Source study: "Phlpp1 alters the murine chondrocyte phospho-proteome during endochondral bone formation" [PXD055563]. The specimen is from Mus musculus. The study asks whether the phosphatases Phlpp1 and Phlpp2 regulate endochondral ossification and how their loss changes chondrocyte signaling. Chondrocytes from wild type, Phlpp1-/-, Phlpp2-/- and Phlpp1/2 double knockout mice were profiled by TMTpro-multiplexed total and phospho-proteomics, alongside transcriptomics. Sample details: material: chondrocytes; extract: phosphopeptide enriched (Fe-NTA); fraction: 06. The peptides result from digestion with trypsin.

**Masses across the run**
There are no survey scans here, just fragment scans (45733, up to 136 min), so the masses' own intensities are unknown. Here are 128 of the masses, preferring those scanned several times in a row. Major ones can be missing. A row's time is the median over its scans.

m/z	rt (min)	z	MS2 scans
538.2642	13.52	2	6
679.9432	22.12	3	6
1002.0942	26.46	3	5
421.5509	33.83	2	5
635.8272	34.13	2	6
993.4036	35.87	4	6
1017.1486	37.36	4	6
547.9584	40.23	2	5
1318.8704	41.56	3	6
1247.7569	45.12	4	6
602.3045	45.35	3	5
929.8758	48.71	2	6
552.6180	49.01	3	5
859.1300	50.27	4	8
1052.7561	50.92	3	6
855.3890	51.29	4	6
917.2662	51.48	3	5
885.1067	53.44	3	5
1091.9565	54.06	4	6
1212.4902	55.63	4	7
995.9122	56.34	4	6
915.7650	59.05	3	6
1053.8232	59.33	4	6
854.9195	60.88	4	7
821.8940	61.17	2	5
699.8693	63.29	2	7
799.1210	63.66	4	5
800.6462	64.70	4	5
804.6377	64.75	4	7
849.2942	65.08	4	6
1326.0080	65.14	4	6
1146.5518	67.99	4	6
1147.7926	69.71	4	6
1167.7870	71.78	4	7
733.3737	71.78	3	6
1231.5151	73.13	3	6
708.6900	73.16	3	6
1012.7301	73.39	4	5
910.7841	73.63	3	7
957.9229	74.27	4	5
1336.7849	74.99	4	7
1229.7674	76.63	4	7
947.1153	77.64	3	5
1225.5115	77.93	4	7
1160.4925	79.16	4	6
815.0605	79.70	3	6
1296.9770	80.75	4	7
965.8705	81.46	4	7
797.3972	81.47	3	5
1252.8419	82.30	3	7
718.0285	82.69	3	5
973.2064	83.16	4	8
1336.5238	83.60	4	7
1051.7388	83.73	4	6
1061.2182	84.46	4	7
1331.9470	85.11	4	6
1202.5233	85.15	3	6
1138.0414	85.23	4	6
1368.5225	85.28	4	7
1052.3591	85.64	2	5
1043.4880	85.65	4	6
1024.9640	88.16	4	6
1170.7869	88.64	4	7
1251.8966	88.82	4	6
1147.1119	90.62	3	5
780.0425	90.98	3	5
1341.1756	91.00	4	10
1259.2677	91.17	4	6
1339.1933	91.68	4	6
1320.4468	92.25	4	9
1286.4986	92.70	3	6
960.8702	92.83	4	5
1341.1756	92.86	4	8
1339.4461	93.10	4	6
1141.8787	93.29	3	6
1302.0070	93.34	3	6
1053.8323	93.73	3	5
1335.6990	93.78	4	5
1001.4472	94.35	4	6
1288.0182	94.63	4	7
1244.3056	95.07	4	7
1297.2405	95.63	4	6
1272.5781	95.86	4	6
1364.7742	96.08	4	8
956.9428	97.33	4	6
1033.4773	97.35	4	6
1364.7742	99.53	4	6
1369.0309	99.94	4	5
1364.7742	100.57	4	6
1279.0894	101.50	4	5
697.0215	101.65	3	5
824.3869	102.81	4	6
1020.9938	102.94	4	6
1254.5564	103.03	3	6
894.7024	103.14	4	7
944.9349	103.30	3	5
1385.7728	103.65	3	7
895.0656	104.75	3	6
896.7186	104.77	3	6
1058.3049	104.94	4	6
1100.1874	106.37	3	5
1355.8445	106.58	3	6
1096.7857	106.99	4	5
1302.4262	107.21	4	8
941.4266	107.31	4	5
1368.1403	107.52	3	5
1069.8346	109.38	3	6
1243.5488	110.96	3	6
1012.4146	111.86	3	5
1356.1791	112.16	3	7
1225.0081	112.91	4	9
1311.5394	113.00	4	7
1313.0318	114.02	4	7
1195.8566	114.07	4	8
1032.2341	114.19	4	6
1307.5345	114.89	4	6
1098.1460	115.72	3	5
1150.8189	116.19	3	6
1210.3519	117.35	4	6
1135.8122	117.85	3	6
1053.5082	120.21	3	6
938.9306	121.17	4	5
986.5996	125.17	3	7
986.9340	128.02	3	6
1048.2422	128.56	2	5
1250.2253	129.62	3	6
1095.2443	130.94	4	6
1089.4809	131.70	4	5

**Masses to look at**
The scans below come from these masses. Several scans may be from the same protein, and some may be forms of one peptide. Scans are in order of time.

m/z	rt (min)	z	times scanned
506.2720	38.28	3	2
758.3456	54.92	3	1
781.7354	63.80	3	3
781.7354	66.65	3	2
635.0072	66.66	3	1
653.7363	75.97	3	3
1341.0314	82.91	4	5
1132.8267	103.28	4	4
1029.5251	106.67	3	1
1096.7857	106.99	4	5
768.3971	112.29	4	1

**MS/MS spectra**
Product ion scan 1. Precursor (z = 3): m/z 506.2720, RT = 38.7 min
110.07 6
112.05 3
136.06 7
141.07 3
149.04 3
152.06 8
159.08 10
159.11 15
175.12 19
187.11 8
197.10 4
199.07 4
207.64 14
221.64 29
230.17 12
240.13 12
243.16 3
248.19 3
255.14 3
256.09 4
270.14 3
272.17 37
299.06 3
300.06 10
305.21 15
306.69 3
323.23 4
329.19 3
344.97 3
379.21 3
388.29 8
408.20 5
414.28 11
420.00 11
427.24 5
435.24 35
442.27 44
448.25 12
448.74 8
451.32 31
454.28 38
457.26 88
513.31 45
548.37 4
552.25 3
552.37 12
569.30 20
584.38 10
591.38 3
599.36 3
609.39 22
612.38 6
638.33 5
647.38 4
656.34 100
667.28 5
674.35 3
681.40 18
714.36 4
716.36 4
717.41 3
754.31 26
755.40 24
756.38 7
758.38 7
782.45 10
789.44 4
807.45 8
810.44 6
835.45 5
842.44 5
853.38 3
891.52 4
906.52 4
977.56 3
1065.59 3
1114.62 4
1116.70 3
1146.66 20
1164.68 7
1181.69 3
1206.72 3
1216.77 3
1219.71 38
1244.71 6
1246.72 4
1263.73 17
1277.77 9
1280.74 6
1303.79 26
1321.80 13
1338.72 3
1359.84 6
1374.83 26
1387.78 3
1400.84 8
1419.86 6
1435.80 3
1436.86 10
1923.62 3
Candidate: [TMTpro]-HAVS[Phospho]EGTK[TMTpro]
Reliability: high, 99%
Next best: -
Fragment assignments:
mz,ion
110.07,Imm-H
221.64,b1++
305.21,whole tag
306.69,b3++
414.28,a1
442.27,b1
451.32,y1
513.31,b2
552.37,y2
584.38,a3
591.38,y3-H2O
609.39,y3
612.38,b3
681.40,b4-H3PO4
807.45,y5-H3PO4
810.44,b5-H3PO4
906.52,y6-H3PO4
977.56,y7-H3PO4

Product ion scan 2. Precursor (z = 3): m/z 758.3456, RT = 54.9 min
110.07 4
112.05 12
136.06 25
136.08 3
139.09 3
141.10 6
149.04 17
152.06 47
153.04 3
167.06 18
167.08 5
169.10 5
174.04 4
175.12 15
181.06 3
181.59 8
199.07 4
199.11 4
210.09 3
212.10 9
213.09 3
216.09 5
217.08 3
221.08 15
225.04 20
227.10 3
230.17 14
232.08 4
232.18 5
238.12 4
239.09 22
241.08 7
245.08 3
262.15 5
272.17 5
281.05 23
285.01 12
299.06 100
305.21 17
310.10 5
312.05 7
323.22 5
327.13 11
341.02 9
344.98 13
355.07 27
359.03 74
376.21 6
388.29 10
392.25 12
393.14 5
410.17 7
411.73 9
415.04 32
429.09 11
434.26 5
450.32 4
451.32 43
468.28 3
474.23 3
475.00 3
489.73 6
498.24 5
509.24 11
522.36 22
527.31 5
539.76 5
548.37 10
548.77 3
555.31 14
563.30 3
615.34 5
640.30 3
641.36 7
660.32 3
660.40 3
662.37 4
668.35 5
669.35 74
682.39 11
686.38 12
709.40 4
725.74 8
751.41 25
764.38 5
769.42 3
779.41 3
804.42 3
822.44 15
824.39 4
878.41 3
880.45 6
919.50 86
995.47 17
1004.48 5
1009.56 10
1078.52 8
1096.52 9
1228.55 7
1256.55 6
Candidate: [TMTpro]-SYNPNDTC[Carbamidomethyl]PAS[Phospho]C[Carbamidomethyl]AK[TMTpro]
Reliability: high, 99%
Next best: -
Fragment assignments:
mz,ion
136.08,Imm-Y
305.21,whole tag
327.13,internal PND
376.21,y4-H3PO4++
392.25,b1
411.73,y5-H3PO4++
451.32,y1
509.24,y6++
522.36,y2
527.31,a2
555.31,b2
641.36,a3
669.35,b3
682.39,y3
751.41,y4-H3PO4
822.44,y5-H3PO4
880.45,b5
919.50,y6-H3PO4
995.47,b6
1078.52,b7-H2O
1096.52,b7
1228.55,a8
1256.55,b8

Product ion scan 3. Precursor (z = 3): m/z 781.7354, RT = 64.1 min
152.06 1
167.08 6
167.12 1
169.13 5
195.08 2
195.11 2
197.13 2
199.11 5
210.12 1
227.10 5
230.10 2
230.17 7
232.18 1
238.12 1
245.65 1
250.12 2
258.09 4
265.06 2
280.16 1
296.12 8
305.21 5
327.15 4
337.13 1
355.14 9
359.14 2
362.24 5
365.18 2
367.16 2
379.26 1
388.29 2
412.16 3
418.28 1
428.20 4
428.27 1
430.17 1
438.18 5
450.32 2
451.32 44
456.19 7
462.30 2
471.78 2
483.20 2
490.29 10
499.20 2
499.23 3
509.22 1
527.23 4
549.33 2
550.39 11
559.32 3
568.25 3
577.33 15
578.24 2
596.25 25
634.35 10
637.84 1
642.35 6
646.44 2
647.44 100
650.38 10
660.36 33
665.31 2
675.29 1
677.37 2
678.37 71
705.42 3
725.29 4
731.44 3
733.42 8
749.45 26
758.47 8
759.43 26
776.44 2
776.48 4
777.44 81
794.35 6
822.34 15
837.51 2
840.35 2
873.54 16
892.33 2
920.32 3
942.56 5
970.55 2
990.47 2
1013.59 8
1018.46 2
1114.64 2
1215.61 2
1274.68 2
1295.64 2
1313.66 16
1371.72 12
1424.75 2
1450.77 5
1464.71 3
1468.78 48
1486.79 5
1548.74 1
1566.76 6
Candidate: [TMTpro]-GQSTVPPC[Carbamidomethyl]TAS[Phospho]PEPVK[TMTpro]
Reliability: high, 99%
Next best: -
Fragment assignments:
mz,ion
167.12,internal PP-CO
169.13,internal VP-CO
195.11,internal PP
197.13,internal VP
199.11,internal PE-CO
227.10,internal PE
230.10,internal PC[Carbamidomethyl]-CO
258.09,internal PC[Carbamidomethyl]
265.06,internal S[Phospho]P
305.21,whole tag
355.14,internal PPC[Carbamidomethyl]
359.14,internal PC[Carbamidomethyl]T
362.24,b1
428.27,y5-H2O++
430.17,internal PC[Carbamidomethyl]TA
451.32,y1
456.19,internal PPC[Carbamidomethyl]T
462.30,a2
471.78,y6-H3PO4++
490.29,b2
527.23,internal PPC[Carbamidomethyl]TA
549.33,a3
550.39,y2
559.32,b3-H2O
577.33,b3
637.84,y9-H3PO4++
647.44,y3
650.38,a4
660.36,b4-H2O
678.37,b4
749.45,a5
758.47,y4-H2O
759.43,b5-H2O
776.48,y4
777.44,b5
873.54,y5
942.56,y6-H3PO4
1013.59,y7-H3PO4
1114.64,y8-H3PO4
1215.61,b9-NH3
1274.68,y9-H3PO4
1371.72,y10-H3PO4
1468.78,y11-H3PO4
1548.74,y11-H2O
1566.76,y11

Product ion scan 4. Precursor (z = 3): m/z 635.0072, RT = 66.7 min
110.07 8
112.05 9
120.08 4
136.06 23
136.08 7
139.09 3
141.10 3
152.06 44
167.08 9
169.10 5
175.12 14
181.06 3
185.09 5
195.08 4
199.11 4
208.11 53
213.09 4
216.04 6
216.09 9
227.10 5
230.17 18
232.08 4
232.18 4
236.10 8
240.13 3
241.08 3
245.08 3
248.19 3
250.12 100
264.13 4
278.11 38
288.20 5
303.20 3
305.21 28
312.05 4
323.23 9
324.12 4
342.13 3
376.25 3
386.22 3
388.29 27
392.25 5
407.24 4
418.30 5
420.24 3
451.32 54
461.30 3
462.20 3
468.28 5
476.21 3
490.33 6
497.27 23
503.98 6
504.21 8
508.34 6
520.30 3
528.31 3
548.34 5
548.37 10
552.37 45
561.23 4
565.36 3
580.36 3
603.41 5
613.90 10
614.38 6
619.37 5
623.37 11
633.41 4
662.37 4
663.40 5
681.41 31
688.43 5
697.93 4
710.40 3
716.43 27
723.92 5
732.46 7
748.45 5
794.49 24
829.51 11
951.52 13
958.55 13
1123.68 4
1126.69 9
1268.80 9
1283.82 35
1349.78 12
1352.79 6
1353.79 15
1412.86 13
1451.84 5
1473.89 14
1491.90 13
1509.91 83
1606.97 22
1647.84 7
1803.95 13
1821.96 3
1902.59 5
Candidate: [Acetyl]-SS[Phospho]PPEGK[TMTpro]LETK[TMTpro]
Reliability: fairly high, 90%
Next best: [Acetyl]-S[Phospho]SPPEGK[TMTpro]LETK[TMTpro] (very low, 5%)
Fragment assignments under the best match:
mz,ion
305.21,whole tag
451.32,y1
503.98,y8+++
552.37,y2
603.41,internal GK[TMTpro]L
613.90,y5++
619.37,internal EGK[TMTpro]
633.41,y6-H2O++
663.40,y3-H2O
681.41,y3
697.93,y7-H2O++
716.43,internal PEGK[TMTpro]
732.46,internal EGK[TMTpro]L
794.49,y4
829.51,internal PEGK[TMTpro]L
958.55,internal PEGK[TMTpro]LE
1283.82,y6
1412.86,y7
1491.90,y8-H2O
1509.91,y8
1606.97,y9

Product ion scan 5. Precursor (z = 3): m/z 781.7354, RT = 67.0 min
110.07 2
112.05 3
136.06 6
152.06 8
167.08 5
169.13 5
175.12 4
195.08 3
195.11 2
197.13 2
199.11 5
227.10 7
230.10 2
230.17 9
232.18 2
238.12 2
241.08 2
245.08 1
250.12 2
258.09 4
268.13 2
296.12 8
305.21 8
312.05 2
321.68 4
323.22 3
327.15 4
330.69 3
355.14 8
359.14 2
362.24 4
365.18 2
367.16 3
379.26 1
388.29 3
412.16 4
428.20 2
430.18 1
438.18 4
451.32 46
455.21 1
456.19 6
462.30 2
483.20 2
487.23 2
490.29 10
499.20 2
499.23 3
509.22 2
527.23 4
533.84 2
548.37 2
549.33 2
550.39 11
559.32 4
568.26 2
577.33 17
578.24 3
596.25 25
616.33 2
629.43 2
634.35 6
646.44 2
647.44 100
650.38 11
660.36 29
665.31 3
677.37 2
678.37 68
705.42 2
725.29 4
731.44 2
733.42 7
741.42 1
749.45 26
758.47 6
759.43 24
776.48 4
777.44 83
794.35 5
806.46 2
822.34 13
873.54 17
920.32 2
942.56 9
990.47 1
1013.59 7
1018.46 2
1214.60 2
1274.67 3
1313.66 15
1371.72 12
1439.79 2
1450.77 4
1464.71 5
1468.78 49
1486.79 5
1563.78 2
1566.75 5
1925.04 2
Same precursor as scan 3, but 3 min later. Shared peaks include scan 3's b4, b5, y1, y2, y3, y4, y5 and y11.
Candidate: [TMTpro]-GQSTVPPC[Carbamidomethyl]TAS[Phospho]PEPVK[TMTpro]
Reliability: high, 98%
Next best: -
Fragment assignments:
mz,ion
169.13,internal VP-CO
195.11,internal PP
197.13,internal VP
199.11,internal PE-CO
227.10,internal PE
230.10,internal PC[Carbamidomethyl]-CO
258.09,internal PC[Carbamidomethyl]
305.21,whole tag
355.14,internal PPC[Carbamidomethyl]
359.14,internal PC[Carbamidomethyl]T
362.24,b1
430.18,internal PC[Carbamidomethyl]TA
451.32,y1
456.19,internal PPC[Carbamidomethyl]T
462.30,a2
490.29,b2
527.23,internal PPC[Carbamidomethyl]TA
549.33,a3
550.39,y2
559.32,b3-H2O
577.33,b3
629.43,y3-H2O
647.44,y3
650.38,a4
660.36,b4-H2O
678.37,b4
749.45,a5
758.47,y4-H2O
759.43,b5-H2O
776.48,y4
777.44,b5
873.54,y5
942.56,y6-H3PO4
1013.59,y7-H3PO4
1214.60,b9-H2O
1274.67,y9-H3PO4
1371.72,y10-H3PO4
1468.78,y11-H3PO4
1566.75,y11

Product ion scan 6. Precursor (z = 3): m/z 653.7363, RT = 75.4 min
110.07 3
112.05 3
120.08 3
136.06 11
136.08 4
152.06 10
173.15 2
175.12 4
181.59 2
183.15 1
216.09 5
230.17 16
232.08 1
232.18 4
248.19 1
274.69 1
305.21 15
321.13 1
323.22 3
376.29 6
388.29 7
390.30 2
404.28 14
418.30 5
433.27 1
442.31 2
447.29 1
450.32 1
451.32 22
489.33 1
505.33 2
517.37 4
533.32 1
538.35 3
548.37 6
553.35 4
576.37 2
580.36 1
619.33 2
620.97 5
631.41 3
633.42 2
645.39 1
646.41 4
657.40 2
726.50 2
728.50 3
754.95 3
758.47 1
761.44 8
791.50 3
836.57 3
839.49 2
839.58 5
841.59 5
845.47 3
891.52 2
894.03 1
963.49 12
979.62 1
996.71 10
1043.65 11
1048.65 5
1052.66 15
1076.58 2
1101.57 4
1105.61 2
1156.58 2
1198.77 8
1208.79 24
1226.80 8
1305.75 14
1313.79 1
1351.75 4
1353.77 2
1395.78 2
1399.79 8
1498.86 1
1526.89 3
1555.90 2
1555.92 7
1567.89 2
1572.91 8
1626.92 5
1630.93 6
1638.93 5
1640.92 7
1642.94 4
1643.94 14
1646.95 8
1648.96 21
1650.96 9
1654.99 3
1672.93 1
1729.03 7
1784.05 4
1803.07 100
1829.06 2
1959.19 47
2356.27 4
Candidate: [TMTpro]-VLEDSDLK[TMTpro]K[TMTpro]
Reliability: high, 99%
Next best: -
Fragment assignments:
mz,ion
305.21,whole tag
376.29,a1
404.28,b1
442.31,y2++
451.32,y1
517.37,b2
646.41,b3
657.40,y6++
754.95,b8++
761.44,b4
963.49,b6
996.71,y3
1076.58,b7
1198.77,y5
1313.79,y6
1555.92,y8
1959.19,prec

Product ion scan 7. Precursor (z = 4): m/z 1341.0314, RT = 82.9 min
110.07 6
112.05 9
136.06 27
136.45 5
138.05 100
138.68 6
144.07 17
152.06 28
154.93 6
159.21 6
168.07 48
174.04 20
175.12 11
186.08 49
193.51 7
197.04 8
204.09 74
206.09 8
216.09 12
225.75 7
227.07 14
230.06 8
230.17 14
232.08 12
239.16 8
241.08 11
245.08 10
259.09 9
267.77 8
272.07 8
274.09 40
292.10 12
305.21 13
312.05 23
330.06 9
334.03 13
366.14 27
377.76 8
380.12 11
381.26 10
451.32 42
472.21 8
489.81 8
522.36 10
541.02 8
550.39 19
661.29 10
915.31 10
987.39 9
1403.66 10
Candidate: unassigned

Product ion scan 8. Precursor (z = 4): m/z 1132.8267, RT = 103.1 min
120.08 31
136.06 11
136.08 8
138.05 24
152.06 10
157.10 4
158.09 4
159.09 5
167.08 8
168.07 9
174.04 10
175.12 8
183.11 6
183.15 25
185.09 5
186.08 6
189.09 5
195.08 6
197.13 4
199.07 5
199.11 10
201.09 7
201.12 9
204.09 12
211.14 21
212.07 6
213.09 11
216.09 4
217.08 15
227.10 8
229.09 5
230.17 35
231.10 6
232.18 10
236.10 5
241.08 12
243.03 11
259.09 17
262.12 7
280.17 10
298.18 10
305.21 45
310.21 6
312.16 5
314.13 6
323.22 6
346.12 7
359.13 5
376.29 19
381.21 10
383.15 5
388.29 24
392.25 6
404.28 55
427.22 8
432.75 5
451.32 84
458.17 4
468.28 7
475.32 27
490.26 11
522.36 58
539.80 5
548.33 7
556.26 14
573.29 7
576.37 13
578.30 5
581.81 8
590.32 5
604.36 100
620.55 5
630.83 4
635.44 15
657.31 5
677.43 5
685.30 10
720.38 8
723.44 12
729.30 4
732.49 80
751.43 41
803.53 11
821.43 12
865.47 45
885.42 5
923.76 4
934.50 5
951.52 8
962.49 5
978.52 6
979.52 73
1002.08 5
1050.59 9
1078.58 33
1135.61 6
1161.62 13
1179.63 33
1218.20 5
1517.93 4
Candidate: [TMTpro]-VAEFNNVTPLSEEEVTSVK[TMTpro]DM[Oxidation]S[Phospho]PSAETEAPLAK[TMTpro]
Reliability: very low, 35%
Next best: [TMTpro]-VAEFNNVTPLSEEEVTSVK[TMTpro]DM[Oxidation]SPSAET[Phospho]EAPLAK[TMTpro] (very low, 25%); [TMTpro]-VAEFNNVTPLS[Phospho]EEEVTSVK[TMTpro]DM[Oxidation]SPSAETEAPLAK[TMTpro] (very low, 10%); [TMTpro]-VAEFNNVTPLSEEEVTSVK[TMTpro]DM[Oxidation]SPS[Phospho]AETEAPLAK[TMTpro] (very low, 10%)
Fragment assignments under the best match:
mz,ion
120.08,Imm-F
157.10,internal PS-CO
167.08,internal PS-H2O
183.11,internal VT-H2O
183.15,internal PL-CO
185.09,internal PS
189.09,internal TS
199.07,internal SE-H2O
199.11,internal TP
201.09,internal AE
201.12,internal VT
211.14,internal PL
213.09,internal ET-H2O
217.08,internal SE
229.09,internal NN
231.10,internal ET
241.08,internal EE-H2O
259.09,internal EE
262.12,internal FN
280.17,internal VTP-H2O
298.18,internal VTP
305.21,whole tag
346.12,internal SEE
376.29,a1
404.28,b1
427.22,internal PLSE
451.32,y1
475.32,b2
522.36,y2
548.33,internal K[TMTpro]D
556.26,internal PLSEE
576.37,a3
604.36,b3
635.44,y3
685.30,internal PLSEEE
723.44,a4
732.49,y4
751.43,b4
803.53,y5
865.47,b5
951.52,a6
962.49,b6-NH3
979.52,b6
1050.59,a7
1078.58,b7
1161.62,b8-H2O
1179.63,b8

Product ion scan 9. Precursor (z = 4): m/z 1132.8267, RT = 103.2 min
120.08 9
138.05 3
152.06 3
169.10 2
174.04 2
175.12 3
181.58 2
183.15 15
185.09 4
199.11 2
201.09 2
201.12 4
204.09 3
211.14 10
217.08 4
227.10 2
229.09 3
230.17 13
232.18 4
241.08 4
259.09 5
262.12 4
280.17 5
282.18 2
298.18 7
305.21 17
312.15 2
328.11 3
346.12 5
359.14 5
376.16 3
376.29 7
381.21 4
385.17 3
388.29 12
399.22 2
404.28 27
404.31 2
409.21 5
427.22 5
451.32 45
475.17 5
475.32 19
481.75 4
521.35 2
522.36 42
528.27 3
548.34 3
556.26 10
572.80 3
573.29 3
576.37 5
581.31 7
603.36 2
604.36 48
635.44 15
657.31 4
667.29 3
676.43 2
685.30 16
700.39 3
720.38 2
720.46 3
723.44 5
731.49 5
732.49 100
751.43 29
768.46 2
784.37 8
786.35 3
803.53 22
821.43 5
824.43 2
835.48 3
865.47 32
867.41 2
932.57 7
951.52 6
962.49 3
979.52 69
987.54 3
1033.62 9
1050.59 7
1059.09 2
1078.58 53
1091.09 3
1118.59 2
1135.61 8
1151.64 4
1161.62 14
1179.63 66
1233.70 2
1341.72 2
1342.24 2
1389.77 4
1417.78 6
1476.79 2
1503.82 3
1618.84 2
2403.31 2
Candidate: [TMTpro]-VAEFNNVTPLSEEEVTSVK[TMTpro]DM[Oxidation]S[Phospho]PSAETEAPLAK[TMTpro]
Reliability: fairly high, 90%
Next best: -
Fragment assignments:
mz,ion
120.08,Imm-F
169.10,internal AP
183.15,internal PL-CO
185.09,internal PS
199.11,internal TP
201.09,internal AE
201.12,internal VT
211.14,internal PL
217.08,internal SE
229.09,internal NN
241.08,internal EE-H2O
259.09,internal EE
262.12,internal FN
280.17,internal VTP-H2O
282.18,internal APL
298.18,internal VTP
305.21,whole tag
328.11,internal SEE-H2O
346.12,internal SEE
376.16,internal FNN
376.29,a1
385.17,internal PSAE
399.22,internal TPLS
404.28,b1
427.22,internal PLSE
451.32,y1
475.17,internal SEEE
475.32,b2
522.36,y2
548.34,internal K[TMTpro]D
556.26,internal PLSEE
576.37,a3
604.36,b3
635.44,y3
685.30,internal PLSEEE
700.39,y11-H2O++
720.46,internal TSVK[TMTpro]
723.44,a4
732.49,y4
751.43,b4
803.53,y5
865.47,b5
932.57,y6
951.52,a6
962.49,b6-NH3
979.52,b6
1033.62,y7
1050.59,a7
1078.58,b7
1091.09,y15-H3PO4++
1151.64,a8
1161.62,b8-H2O
1179.63,b8
1233.70,y9
1341.72,b19++
1389.77,b10
1417.78,y11
1476.79,b11

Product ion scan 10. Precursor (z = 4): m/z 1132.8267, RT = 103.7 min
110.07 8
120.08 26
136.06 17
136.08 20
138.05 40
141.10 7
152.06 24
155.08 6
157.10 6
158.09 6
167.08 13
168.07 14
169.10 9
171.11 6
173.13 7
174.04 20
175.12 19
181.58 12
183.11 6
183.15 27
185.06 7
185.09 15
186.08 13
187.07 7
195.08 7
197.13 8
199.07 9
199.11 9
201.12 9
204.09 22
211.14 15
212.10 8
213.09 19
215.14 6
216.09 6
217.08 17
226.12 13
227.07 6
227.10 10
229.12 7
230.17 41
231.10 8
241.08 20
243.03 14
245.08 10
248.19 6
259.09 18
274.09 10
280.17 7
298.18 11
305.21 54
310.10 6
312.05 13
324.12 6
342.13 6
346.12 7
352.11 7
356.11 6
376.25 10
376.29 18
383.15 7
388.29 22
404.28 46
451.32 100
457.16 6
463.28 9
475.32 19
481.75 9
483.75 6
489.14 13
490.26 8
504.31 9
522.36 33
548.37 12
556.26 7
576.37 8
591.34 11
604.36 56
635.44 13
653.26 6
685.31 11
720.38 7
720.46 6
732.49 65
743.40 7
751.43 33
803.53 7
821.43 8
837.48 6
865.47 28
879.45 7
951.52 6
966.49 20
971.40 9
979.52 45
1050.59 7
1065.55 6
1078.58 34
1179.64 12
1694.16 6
Candidate: [TMTpro]-VAEFNNVTPLSEEEVTSVK[TMTpro]DM[Oxidation]S[Phospho]PSAETEAPLAK[TMTpro]
Reliability: very low, 35%
Next best: [TMTpro]-VAEFNNVTPLSEEEVTSVK[TMTpro]DM[Oxidation]SPSAET[Phospho]EAPLAK[TMTpro] (very low, 20%); [TMTpro]-VAEFNNVTPLS[Phospho]EEEVTSVK[TMTpro]DM[Oxidation]SPSAETEAPLAK[TMTpro] (very low, 10%); [TMTpro]-VAEFNNVTPLSEEEVTSVK[TMTpro]DM[Oxidation]SPS[Phospho]AETEAPLAK[TMTpro] (very low, 10%)
Fragment assignments under the best match:
mz,ion
120.08,Imm-F
280.17,internal VTP-H2O
298.18,internal VTP
305.21,whole tag
346.12,internal SEE
376.29,a1
404.28,b1
451.32,y1
475.32,b2
522.36,y2
556.26,internal PLSEE
576.37,a3
604.36,b3
635.44,y3
685.31,internal PLSEEE
720.46,internal TSVK[TMTpro]
732.49,y4
751.43,b4
803.53,y5
837.48,a5
865.47,b5
951.52,a6
979.52,b6
1050.59,a7
1078.58,b7
1179.64,b8

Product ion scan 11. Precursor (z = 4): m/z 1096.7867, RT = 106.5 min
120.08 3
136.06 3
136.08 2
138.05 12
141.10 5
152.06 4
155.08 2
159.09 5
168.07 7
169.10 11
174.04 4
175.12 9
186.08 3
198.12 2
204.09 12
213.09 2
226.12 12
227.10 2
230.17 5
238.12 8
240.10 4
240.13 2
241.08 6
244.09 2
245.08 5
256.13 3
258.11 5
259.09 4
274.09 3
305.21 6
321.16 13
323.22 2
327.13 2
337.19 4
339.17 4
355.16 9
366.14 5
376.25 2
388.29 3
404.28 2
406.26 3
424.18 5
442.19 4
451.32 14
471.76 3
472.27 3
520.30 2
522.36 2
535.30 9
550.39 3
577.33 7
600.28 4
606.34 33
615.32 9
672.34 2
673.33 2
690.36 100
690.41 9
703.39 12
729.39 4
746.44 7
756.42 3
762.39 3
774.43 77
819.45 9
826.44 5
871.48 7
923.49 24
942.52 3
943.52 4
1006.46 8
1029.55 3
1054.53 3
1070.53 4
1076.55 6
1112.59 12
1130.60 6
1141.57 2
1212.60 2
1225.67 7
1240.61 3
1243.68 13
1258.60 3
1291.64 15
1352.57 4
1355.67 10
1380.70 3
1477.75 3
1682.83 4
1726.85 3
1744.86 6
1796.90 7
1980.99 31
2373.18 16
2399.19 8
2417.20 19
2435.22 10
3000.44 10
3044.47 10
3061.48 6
Candidate: [TMTpro]-TEAPAPASTIPQESWPGPTT[Phospho]PSPTSRPPWAVDPAFAER
Reliability: low, 40%
Next best: [TMTpro]-TEAPAPASTIPQES[Phospho]WPGPTTPSPTSRPPWAVDPAFAER (very low, 35%); [TMTpro]-TEAPAPASTIPQESWPGPT[Phospho]TPSPTSRPPWAVDPAFAER (very low, 5%); [TMTpro]-TEAPAPASTIPQESWPGPTTPS[Phospho]PTSRPPWAVDPAFAER (very low, 5%)
Fragment assignments under the best match:
mz,ion
120.08,Imm-F
141.10,internal AP-CO
155.08,internal PG
159.09,Imm-W
169.10,internal AP
175.12,y1
198.12,internal PQ-CO
213.09,internal DP
226.12,internal PQ
238.12,internal PAS-H2O
240.10,internal QE-H2O
240.13,internal APA
256.13,internal PAS
258.11,internal QE
305.21,whole tag
337.19,internal APAP
355.16,internal PQE
406.26,b1
442.19,internal PQES
535.30,b2
606.34,b3
672.34,y6-H2O
673.33,y6-NH3
690.36,y6
703.39,b4
746.44,a5
756.42,b5-H2O
774.43,b5
871.48,b6
942.52,b7
943.52,b7 isotope
1029.55,b8
1112.59,b9-H2O
1130.60,b9
1225.67,b10-H2O
1240.61,y11-H2O
1243.68,b10
1355.67,y12
1682.83,y15-NH3
1796.90,y16
1980.99,y18

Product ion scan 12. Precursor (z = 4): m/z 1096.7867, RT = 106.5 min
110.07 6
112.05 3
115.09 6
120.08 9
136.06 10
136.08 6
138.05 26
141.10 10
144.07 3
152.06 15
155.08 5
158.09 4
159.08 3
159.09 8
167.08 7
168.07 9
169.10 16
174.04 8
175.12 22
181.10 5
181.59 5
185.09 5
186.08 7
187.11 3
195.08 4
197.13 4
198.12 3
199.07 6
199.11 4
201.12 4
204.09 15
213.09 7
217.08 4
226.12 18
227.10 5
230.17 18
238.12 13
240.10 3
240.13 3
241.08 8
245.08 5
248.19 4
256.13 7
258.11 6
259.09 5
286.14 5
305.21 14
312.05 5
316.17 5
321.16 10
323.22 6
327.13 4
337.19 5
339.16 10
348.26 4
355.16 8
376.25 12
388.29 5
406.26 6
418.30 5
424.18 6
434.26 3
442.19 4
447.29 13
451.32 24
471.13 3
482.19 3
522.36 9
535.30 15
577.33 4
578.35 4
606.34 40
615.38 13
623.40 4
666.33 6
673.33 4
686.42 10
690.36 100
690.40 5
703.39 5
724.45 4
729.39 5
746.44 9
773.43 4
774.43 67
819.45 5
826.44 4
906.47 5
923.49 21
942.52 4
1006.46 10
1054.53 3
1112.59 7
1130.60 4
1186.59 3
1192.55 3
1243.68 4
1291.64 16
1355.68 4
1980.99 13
Candidate: [TMTpro]-TEAPAPASTIPQESWPGPTT[Phospho]PSPTSRPPWAVDPAFAER
Reliability: low, 50%
Next best: [TMTpro]-TEAPAPASTIPQES[Phospho]WPGPTTPSPTSRPPWAVDPAFAER (very low, 20%); [TMTpro]-TEAPAPASTIPQESWPGPT[Phospho]TPSPTSRPPWAVDPAFAER (very low, 10%); [TMTpro]-TEAPAPASTIPQESWPGPTTPS[Phospho]PTSRPPWAVDPAFAER (very low, 5%)
Fragment assignments under the best match:
mz,ion
120.08,Imm-F
158.09,y1-NH3
159.09,Imm-W
175.12,y1
238.12,internal PAS-H2O
240.13,internal APA
256.13,internal PAS
286.14,internal SPT
305.21,whole tag
316.17,internal PAF
337.19,internal APAP
355.16,internal PQE
406.26,b1
442.19,internal PQES
535.30,b2
578.35,a3
606.34,b3
666.33,internal PPWAVD
673.33,y6-NH3
690.36,y6
703.39,b4
746.44,a5
774.43,b5
942.52,b7
1112.59,b9-H2O
1130.60,b9
1243.68,b10
1355.68,y12
1980.99,y18

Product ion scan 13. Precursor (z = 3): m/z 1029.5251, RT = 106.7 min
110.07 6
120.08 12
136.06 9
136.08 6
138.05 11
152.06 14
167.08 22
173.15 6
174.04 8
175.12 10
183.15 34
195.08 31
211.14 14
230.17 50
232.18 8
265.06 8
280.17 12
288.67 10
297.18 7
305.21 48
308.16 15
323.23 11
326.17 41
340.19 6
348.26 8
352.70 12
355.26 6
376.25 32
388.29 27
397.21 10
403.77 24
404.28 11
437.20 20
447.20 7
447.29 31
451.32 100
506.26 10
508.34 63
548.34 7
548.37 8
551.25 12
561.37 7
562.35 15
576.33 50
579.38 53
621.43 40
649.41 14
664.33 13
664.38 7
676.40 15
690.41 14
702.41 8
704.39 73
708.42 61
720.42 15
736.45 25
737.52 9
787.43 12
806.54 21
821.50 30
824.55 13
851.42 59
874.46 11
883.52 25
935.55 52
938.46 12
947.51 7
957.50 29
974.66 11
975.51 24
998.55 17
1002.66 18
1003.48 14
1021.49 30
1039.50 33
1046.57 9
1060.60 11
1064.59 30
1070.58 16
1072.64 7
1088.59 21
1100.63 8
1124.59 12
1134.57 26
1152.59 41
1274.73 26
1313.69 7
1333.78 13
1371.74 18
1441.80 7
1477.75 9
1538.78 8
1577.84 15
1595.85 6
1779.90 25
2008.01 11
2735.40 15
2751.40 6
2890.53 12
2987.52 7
Candidate: [TMTpro]-AAEQM[Oxidation]STLPIDAPS[Phospho]PLENLEQK[TMTpro]
Reliability: high, 99%
Next best: -
Fragment assignments:
mz,ion
183.15,internal LP-CO
211.14,internal LP
265.06,internal PS[Phospho]
305.21,whole tag
326.17,internal PID
340.19,internal PLE
348.26,a1
376.25,b1
397.21,internal PIDA
447.29,b2
451.32,y1
548.34,a3
561.37,y2-H2O
562.35,y2-NH3
576.33,b3
579.38,y2
676.40,a4
690.41,y3-H2O
704.39,b4
708.42,y3
787.43,b5-CH4SO
821.50,y4
851.42,b5
874.46,b6-CH4SO
935.55,y5
938.46,b6
975.51,b7-CH4SO
1021.49,b7-H2O
1039.50,b7
1046.57,y6-H2O
1064.59,y6
1088.59,b8-CH4SO
1124.59,a8
1134.57,b8-H2O
1152.59,b8
1274.73,y8
1477.75,b11
1538.78,y10

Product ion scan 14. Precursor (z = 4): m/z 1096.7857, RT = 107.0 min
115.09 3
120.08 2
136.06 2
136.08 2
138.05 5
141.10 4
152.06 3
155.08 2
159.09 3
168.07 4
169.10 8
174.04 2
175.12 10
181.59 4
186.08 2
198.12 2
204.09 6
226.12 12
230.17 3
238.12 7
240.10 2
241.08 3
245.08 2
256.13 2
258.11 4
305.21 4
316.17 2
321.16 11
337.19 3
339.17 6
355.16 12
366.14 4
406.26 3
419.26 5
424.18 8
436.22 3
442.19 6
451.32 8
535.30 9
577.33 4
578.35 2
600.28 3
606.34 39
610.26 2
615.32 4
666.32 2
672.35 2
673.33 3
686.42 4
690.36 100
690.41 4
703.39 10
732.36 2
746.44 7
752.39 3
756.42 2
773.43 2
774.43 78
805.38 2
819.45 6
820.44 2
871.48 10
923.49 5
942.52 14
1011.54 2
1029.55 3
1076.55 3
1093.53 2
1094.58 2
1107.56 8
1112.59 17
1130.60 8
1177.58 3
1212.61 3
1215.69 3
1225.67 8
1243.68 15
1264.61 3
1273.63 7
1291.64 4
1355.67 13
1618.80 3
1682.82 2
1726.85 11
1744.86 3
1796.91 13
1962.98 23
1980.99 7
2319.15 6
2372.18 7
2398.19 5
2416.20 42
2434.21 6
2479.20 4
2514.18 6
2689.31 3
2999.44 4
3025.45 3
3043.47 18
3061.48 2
Candidate: [TMTpro]-TEAPAPASTIPQESWPGPTTPS[Phospho]PTSRPPWAVDPAFAER
Reliability: medium, 65%
Next best: [TMTpro]-TEAPAPASTIPQESWPGPTT[Phospho]PSPTSRPPWAVDPAFAER (very low, 25%); [TMTpro]-TEAPAPASTIPQESWPGPT[Phospho]TPSPTSRPPWAVDPAFAER (very low, 5%)
Fragment assignments under the best match:
mz,ion
120.08,Imm-F
141.10,internal AP-CO
155.08,internal PG
159.09,Imm-W
169.10,internal AP
175.12,y1
198.12,internal PQ-CO
226.12,internal PQ
238.12,internal PAS-H2O
240.10,internal QE-H2O
256.13,internal PAS
258.11,internal QE
305.21,whole tag
316.17,internal PAF
337.19,internal APAP
355.16,internal PQE
406.26,b1
442.19,internal PQES
535.30,b2
578.35,a3
606.34,b3
666.32,internal PPWAVD
672.35,y6-H2O
673.33,y6-NH3
690.36,y6
703.39,b4
746.44,a5
756.42,b5-H2O
774.43,b5
805.38,y7
871.48,b6
942.52,b7
1011.54,b8-H2O
1029.55,b8
1112.59,b9-H2O
1130.60,b9
1215.69,a10
1225.67,b10-H2O
1243.68,b10
1355.67,y12
1682.82,y15-NH3
1796.91,y16
1962.98,y18-H3PO4
2319.15,y22-H3PO4
2416.20,y23-H3PO4
2514.18,y23
2689.31,y25-H3PO4
3043.47,y28-H3PO4

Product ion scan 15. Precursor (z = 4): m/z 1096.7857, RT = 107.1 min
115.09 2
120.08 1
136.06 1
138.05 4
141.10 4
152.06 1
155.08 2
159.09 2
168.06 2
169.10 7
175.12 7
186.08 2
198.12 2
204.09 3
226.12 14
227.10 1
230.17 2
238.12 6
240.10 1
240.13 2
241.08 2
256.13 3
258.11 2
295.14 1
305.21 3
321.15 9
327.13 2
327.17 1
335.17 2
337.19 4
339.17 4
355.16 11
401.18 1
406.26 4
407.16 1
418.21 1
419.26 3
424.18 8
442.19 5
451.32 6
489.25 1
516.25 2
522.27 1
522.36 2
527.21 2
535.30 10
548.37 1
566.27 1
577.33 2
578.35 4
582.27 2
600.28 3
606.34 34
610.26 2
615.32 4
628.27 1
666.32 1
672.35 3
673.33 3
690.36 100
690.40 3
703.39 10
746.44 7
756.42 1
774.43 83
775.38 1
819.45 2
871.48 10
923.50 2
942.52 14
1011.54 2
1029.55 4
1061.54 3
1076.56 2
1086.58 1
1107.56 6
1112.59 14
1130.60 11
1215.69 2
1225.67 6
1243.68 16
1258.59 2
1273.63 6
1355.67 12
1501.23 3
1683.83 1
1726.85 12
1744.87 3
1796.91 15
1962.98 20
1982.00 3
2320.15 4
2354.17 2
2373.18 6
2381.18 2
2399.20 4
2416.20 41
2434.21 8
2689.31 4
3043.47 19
Candidate: [TMTpro]-TEAPAPASTIPQESWPGPTTPS[Phospho]PTSRPPWAVDPAFAER
Reliability: medium, 80%
Next best: -
Fragment assignments:
mz,ion
120.08,Imm-F
141.10,internal AP-CO
155.08,internal PG
159.09,Imm-W
169.10,internal AP
175.12,y1
198.12,internal PQ-CO
226.12,internal PQ
238.12,internal PAS-H2O
240.10,internal QE-H2O
240.13,internal APA
256.13,internal PAS
258.11,internal QE
305.21,whole tag
327.17,internal APAS
337.19,internal APAP
355.16,internal PQE
406.26,b1
442.19,internal PQES
516.25,internal PAFAE
522.27,y4
535.30,b2
578.35,a3
606.34,b3
628.27,internal PQESW
666.32,internal PPWAVD
672.35,y6-H2O
673.33,y6-NH3
690.36,y6
703.39,b4
746.44,a5
756.42,b5-H2O
774.43,b5
871.48,b6
942.52,b7
1011.54,b8-H2O
1029.55,b8
1112.59,b9-H2O
1130.60,b9
1215.69,a10
1225.67,b10-H2O
1243.68,b10
1355.67,y12
1796.91,y16
1962.98,y18-H3PO4
2416.20,y23-H3PO4
2689.31,y25-H3PO4
3043.47,y28-H3PO4

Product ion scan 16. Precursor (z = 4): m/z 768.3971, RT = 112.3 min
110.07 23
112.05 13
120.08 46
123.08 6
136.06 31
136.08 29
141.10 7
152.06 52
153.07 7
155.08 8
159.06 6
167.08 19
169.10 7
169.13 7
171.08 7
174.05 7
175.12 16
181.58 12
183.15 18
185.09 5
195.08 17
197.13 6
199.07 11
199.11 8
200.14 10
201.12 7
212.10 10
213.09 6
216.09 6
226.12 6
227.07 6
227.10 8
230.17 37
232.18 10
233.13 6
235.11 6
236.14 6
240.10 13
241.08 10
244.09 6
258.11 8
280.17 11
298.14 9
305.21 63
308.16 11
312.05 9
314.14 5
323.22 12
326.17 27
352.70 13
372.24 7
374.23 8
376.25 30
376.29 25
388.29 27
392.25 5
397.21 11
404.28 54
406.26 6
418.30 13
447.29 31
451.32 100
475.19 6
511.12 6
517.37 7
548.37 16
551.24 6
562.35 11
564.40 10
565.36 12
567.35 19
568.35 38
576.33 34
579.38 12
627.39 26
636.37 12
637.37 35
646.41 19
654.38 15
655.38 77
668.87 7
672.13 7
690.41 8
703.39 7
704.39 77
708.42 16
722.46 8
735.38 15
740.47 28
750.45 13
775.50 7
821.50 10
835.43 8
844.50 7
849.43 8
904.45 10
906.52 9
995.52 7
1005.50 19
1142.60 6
Against scan 13, the neutral mass is about 15.99 Da lighter. The peaks in common include that scan's b1, b2, b3, b4, y1, y2, y3 and y4. Shifted by that mass: scan 13's b5 to 835.43.
Candidate: [TMTpro]-AAEQMS[Phospho]TLPIDAPSPLENLEQK[TMTpro]
Reliability: medium, 70%
Next best: [TMTpro]-AAEQMSTLPIDAPS[Phospho]PLENLEQK[TMTpro] (very low, 15%); [TMTpro]-AAEQMST[Phospho]LPIDAPSPLENLEQK[TMTpro] (very low, 10%)
Fragment assignments under the best match:
mz,ion
305.21,whole tag
326.17,internal PID
376.25,b1
397.21,internal PIDA
447.29,b2
451.32,y1
562.35,y2-NH3
576.33,b3
579.38,y2
690.41,y3-H2O
704.39,b4
708.42,y3
821.50,y4
835.43,b5
904.45,b6-H3PO4
1005.50,b7-H3PO4

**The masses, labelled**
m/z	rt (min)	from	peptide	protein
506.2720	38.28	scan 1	[TMTpro]-HAVS[Phospho]EGTK[TMTpro]	H2bc4 (or a close relative)
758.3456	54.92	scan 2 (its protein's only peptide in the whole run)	[TMTpro]-SYNPNDTC[Carbamidomethyl]PAS[Phospho]C[Carbamidomethyl]AK[TMTpro]	Tspan13 (rests on one peptide)
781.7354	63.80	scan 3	[TMTpro]-GQSTVPPC[Carbamidomethyl]TAS[Phospho]PEPVK[TMTpro]	Map4
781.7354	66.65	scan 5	[TMTpro]-GQSTVPPC[Carbamidomethyl]TAS[Phospho]PEPVK[TMTpro]	Map4
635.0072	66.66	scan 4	[Acetyl]-SS[Phospho]PPEGK[TMTpro]LETK[TMTpro] (site uncertain)	Dap
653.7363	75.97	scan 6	[TMTpro]-VLEDSDLK[TMTpro]K[TMTpro]	Hspa5
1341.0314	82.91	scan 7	not assigned	-
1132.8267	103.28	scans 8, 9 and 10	[TMTpro]-VAEFNNVTPLSEEEVTSVK[TMTpro]DM[Oxidation]S[Phospho]PSAETEAPLAK[TMTpro]	Map4
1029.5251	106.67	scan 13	[TMTpro]-AAEQM[Oxidation]STLPIDAPS[Phospho]PLENLEQK[TMTpro]	Map4
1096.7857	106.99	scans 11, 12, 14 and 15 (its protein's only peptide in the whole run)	[TMTpro]-TEAPAPASTIPQESWPGPTTPS[Phospho]PTSRPPWAVDPAFAER (uncertain)	Pdlim7, if the peptide is right (rests on one peptide)
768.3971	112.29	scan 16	[TMTpro]-AAEQMS[Phospho]TLPIDAPSPLENLEQK[TMTpro] (site uncertain)	Map4

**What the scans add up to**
- Scans 3, 5, 9, 13 and 16: 3 peptides of Microtubule-associated protein 4 (Map4, P27546). These scans cover residues 496-528 and 588-625 of its 1125 residues. Scans 8 and 10 may belong here too.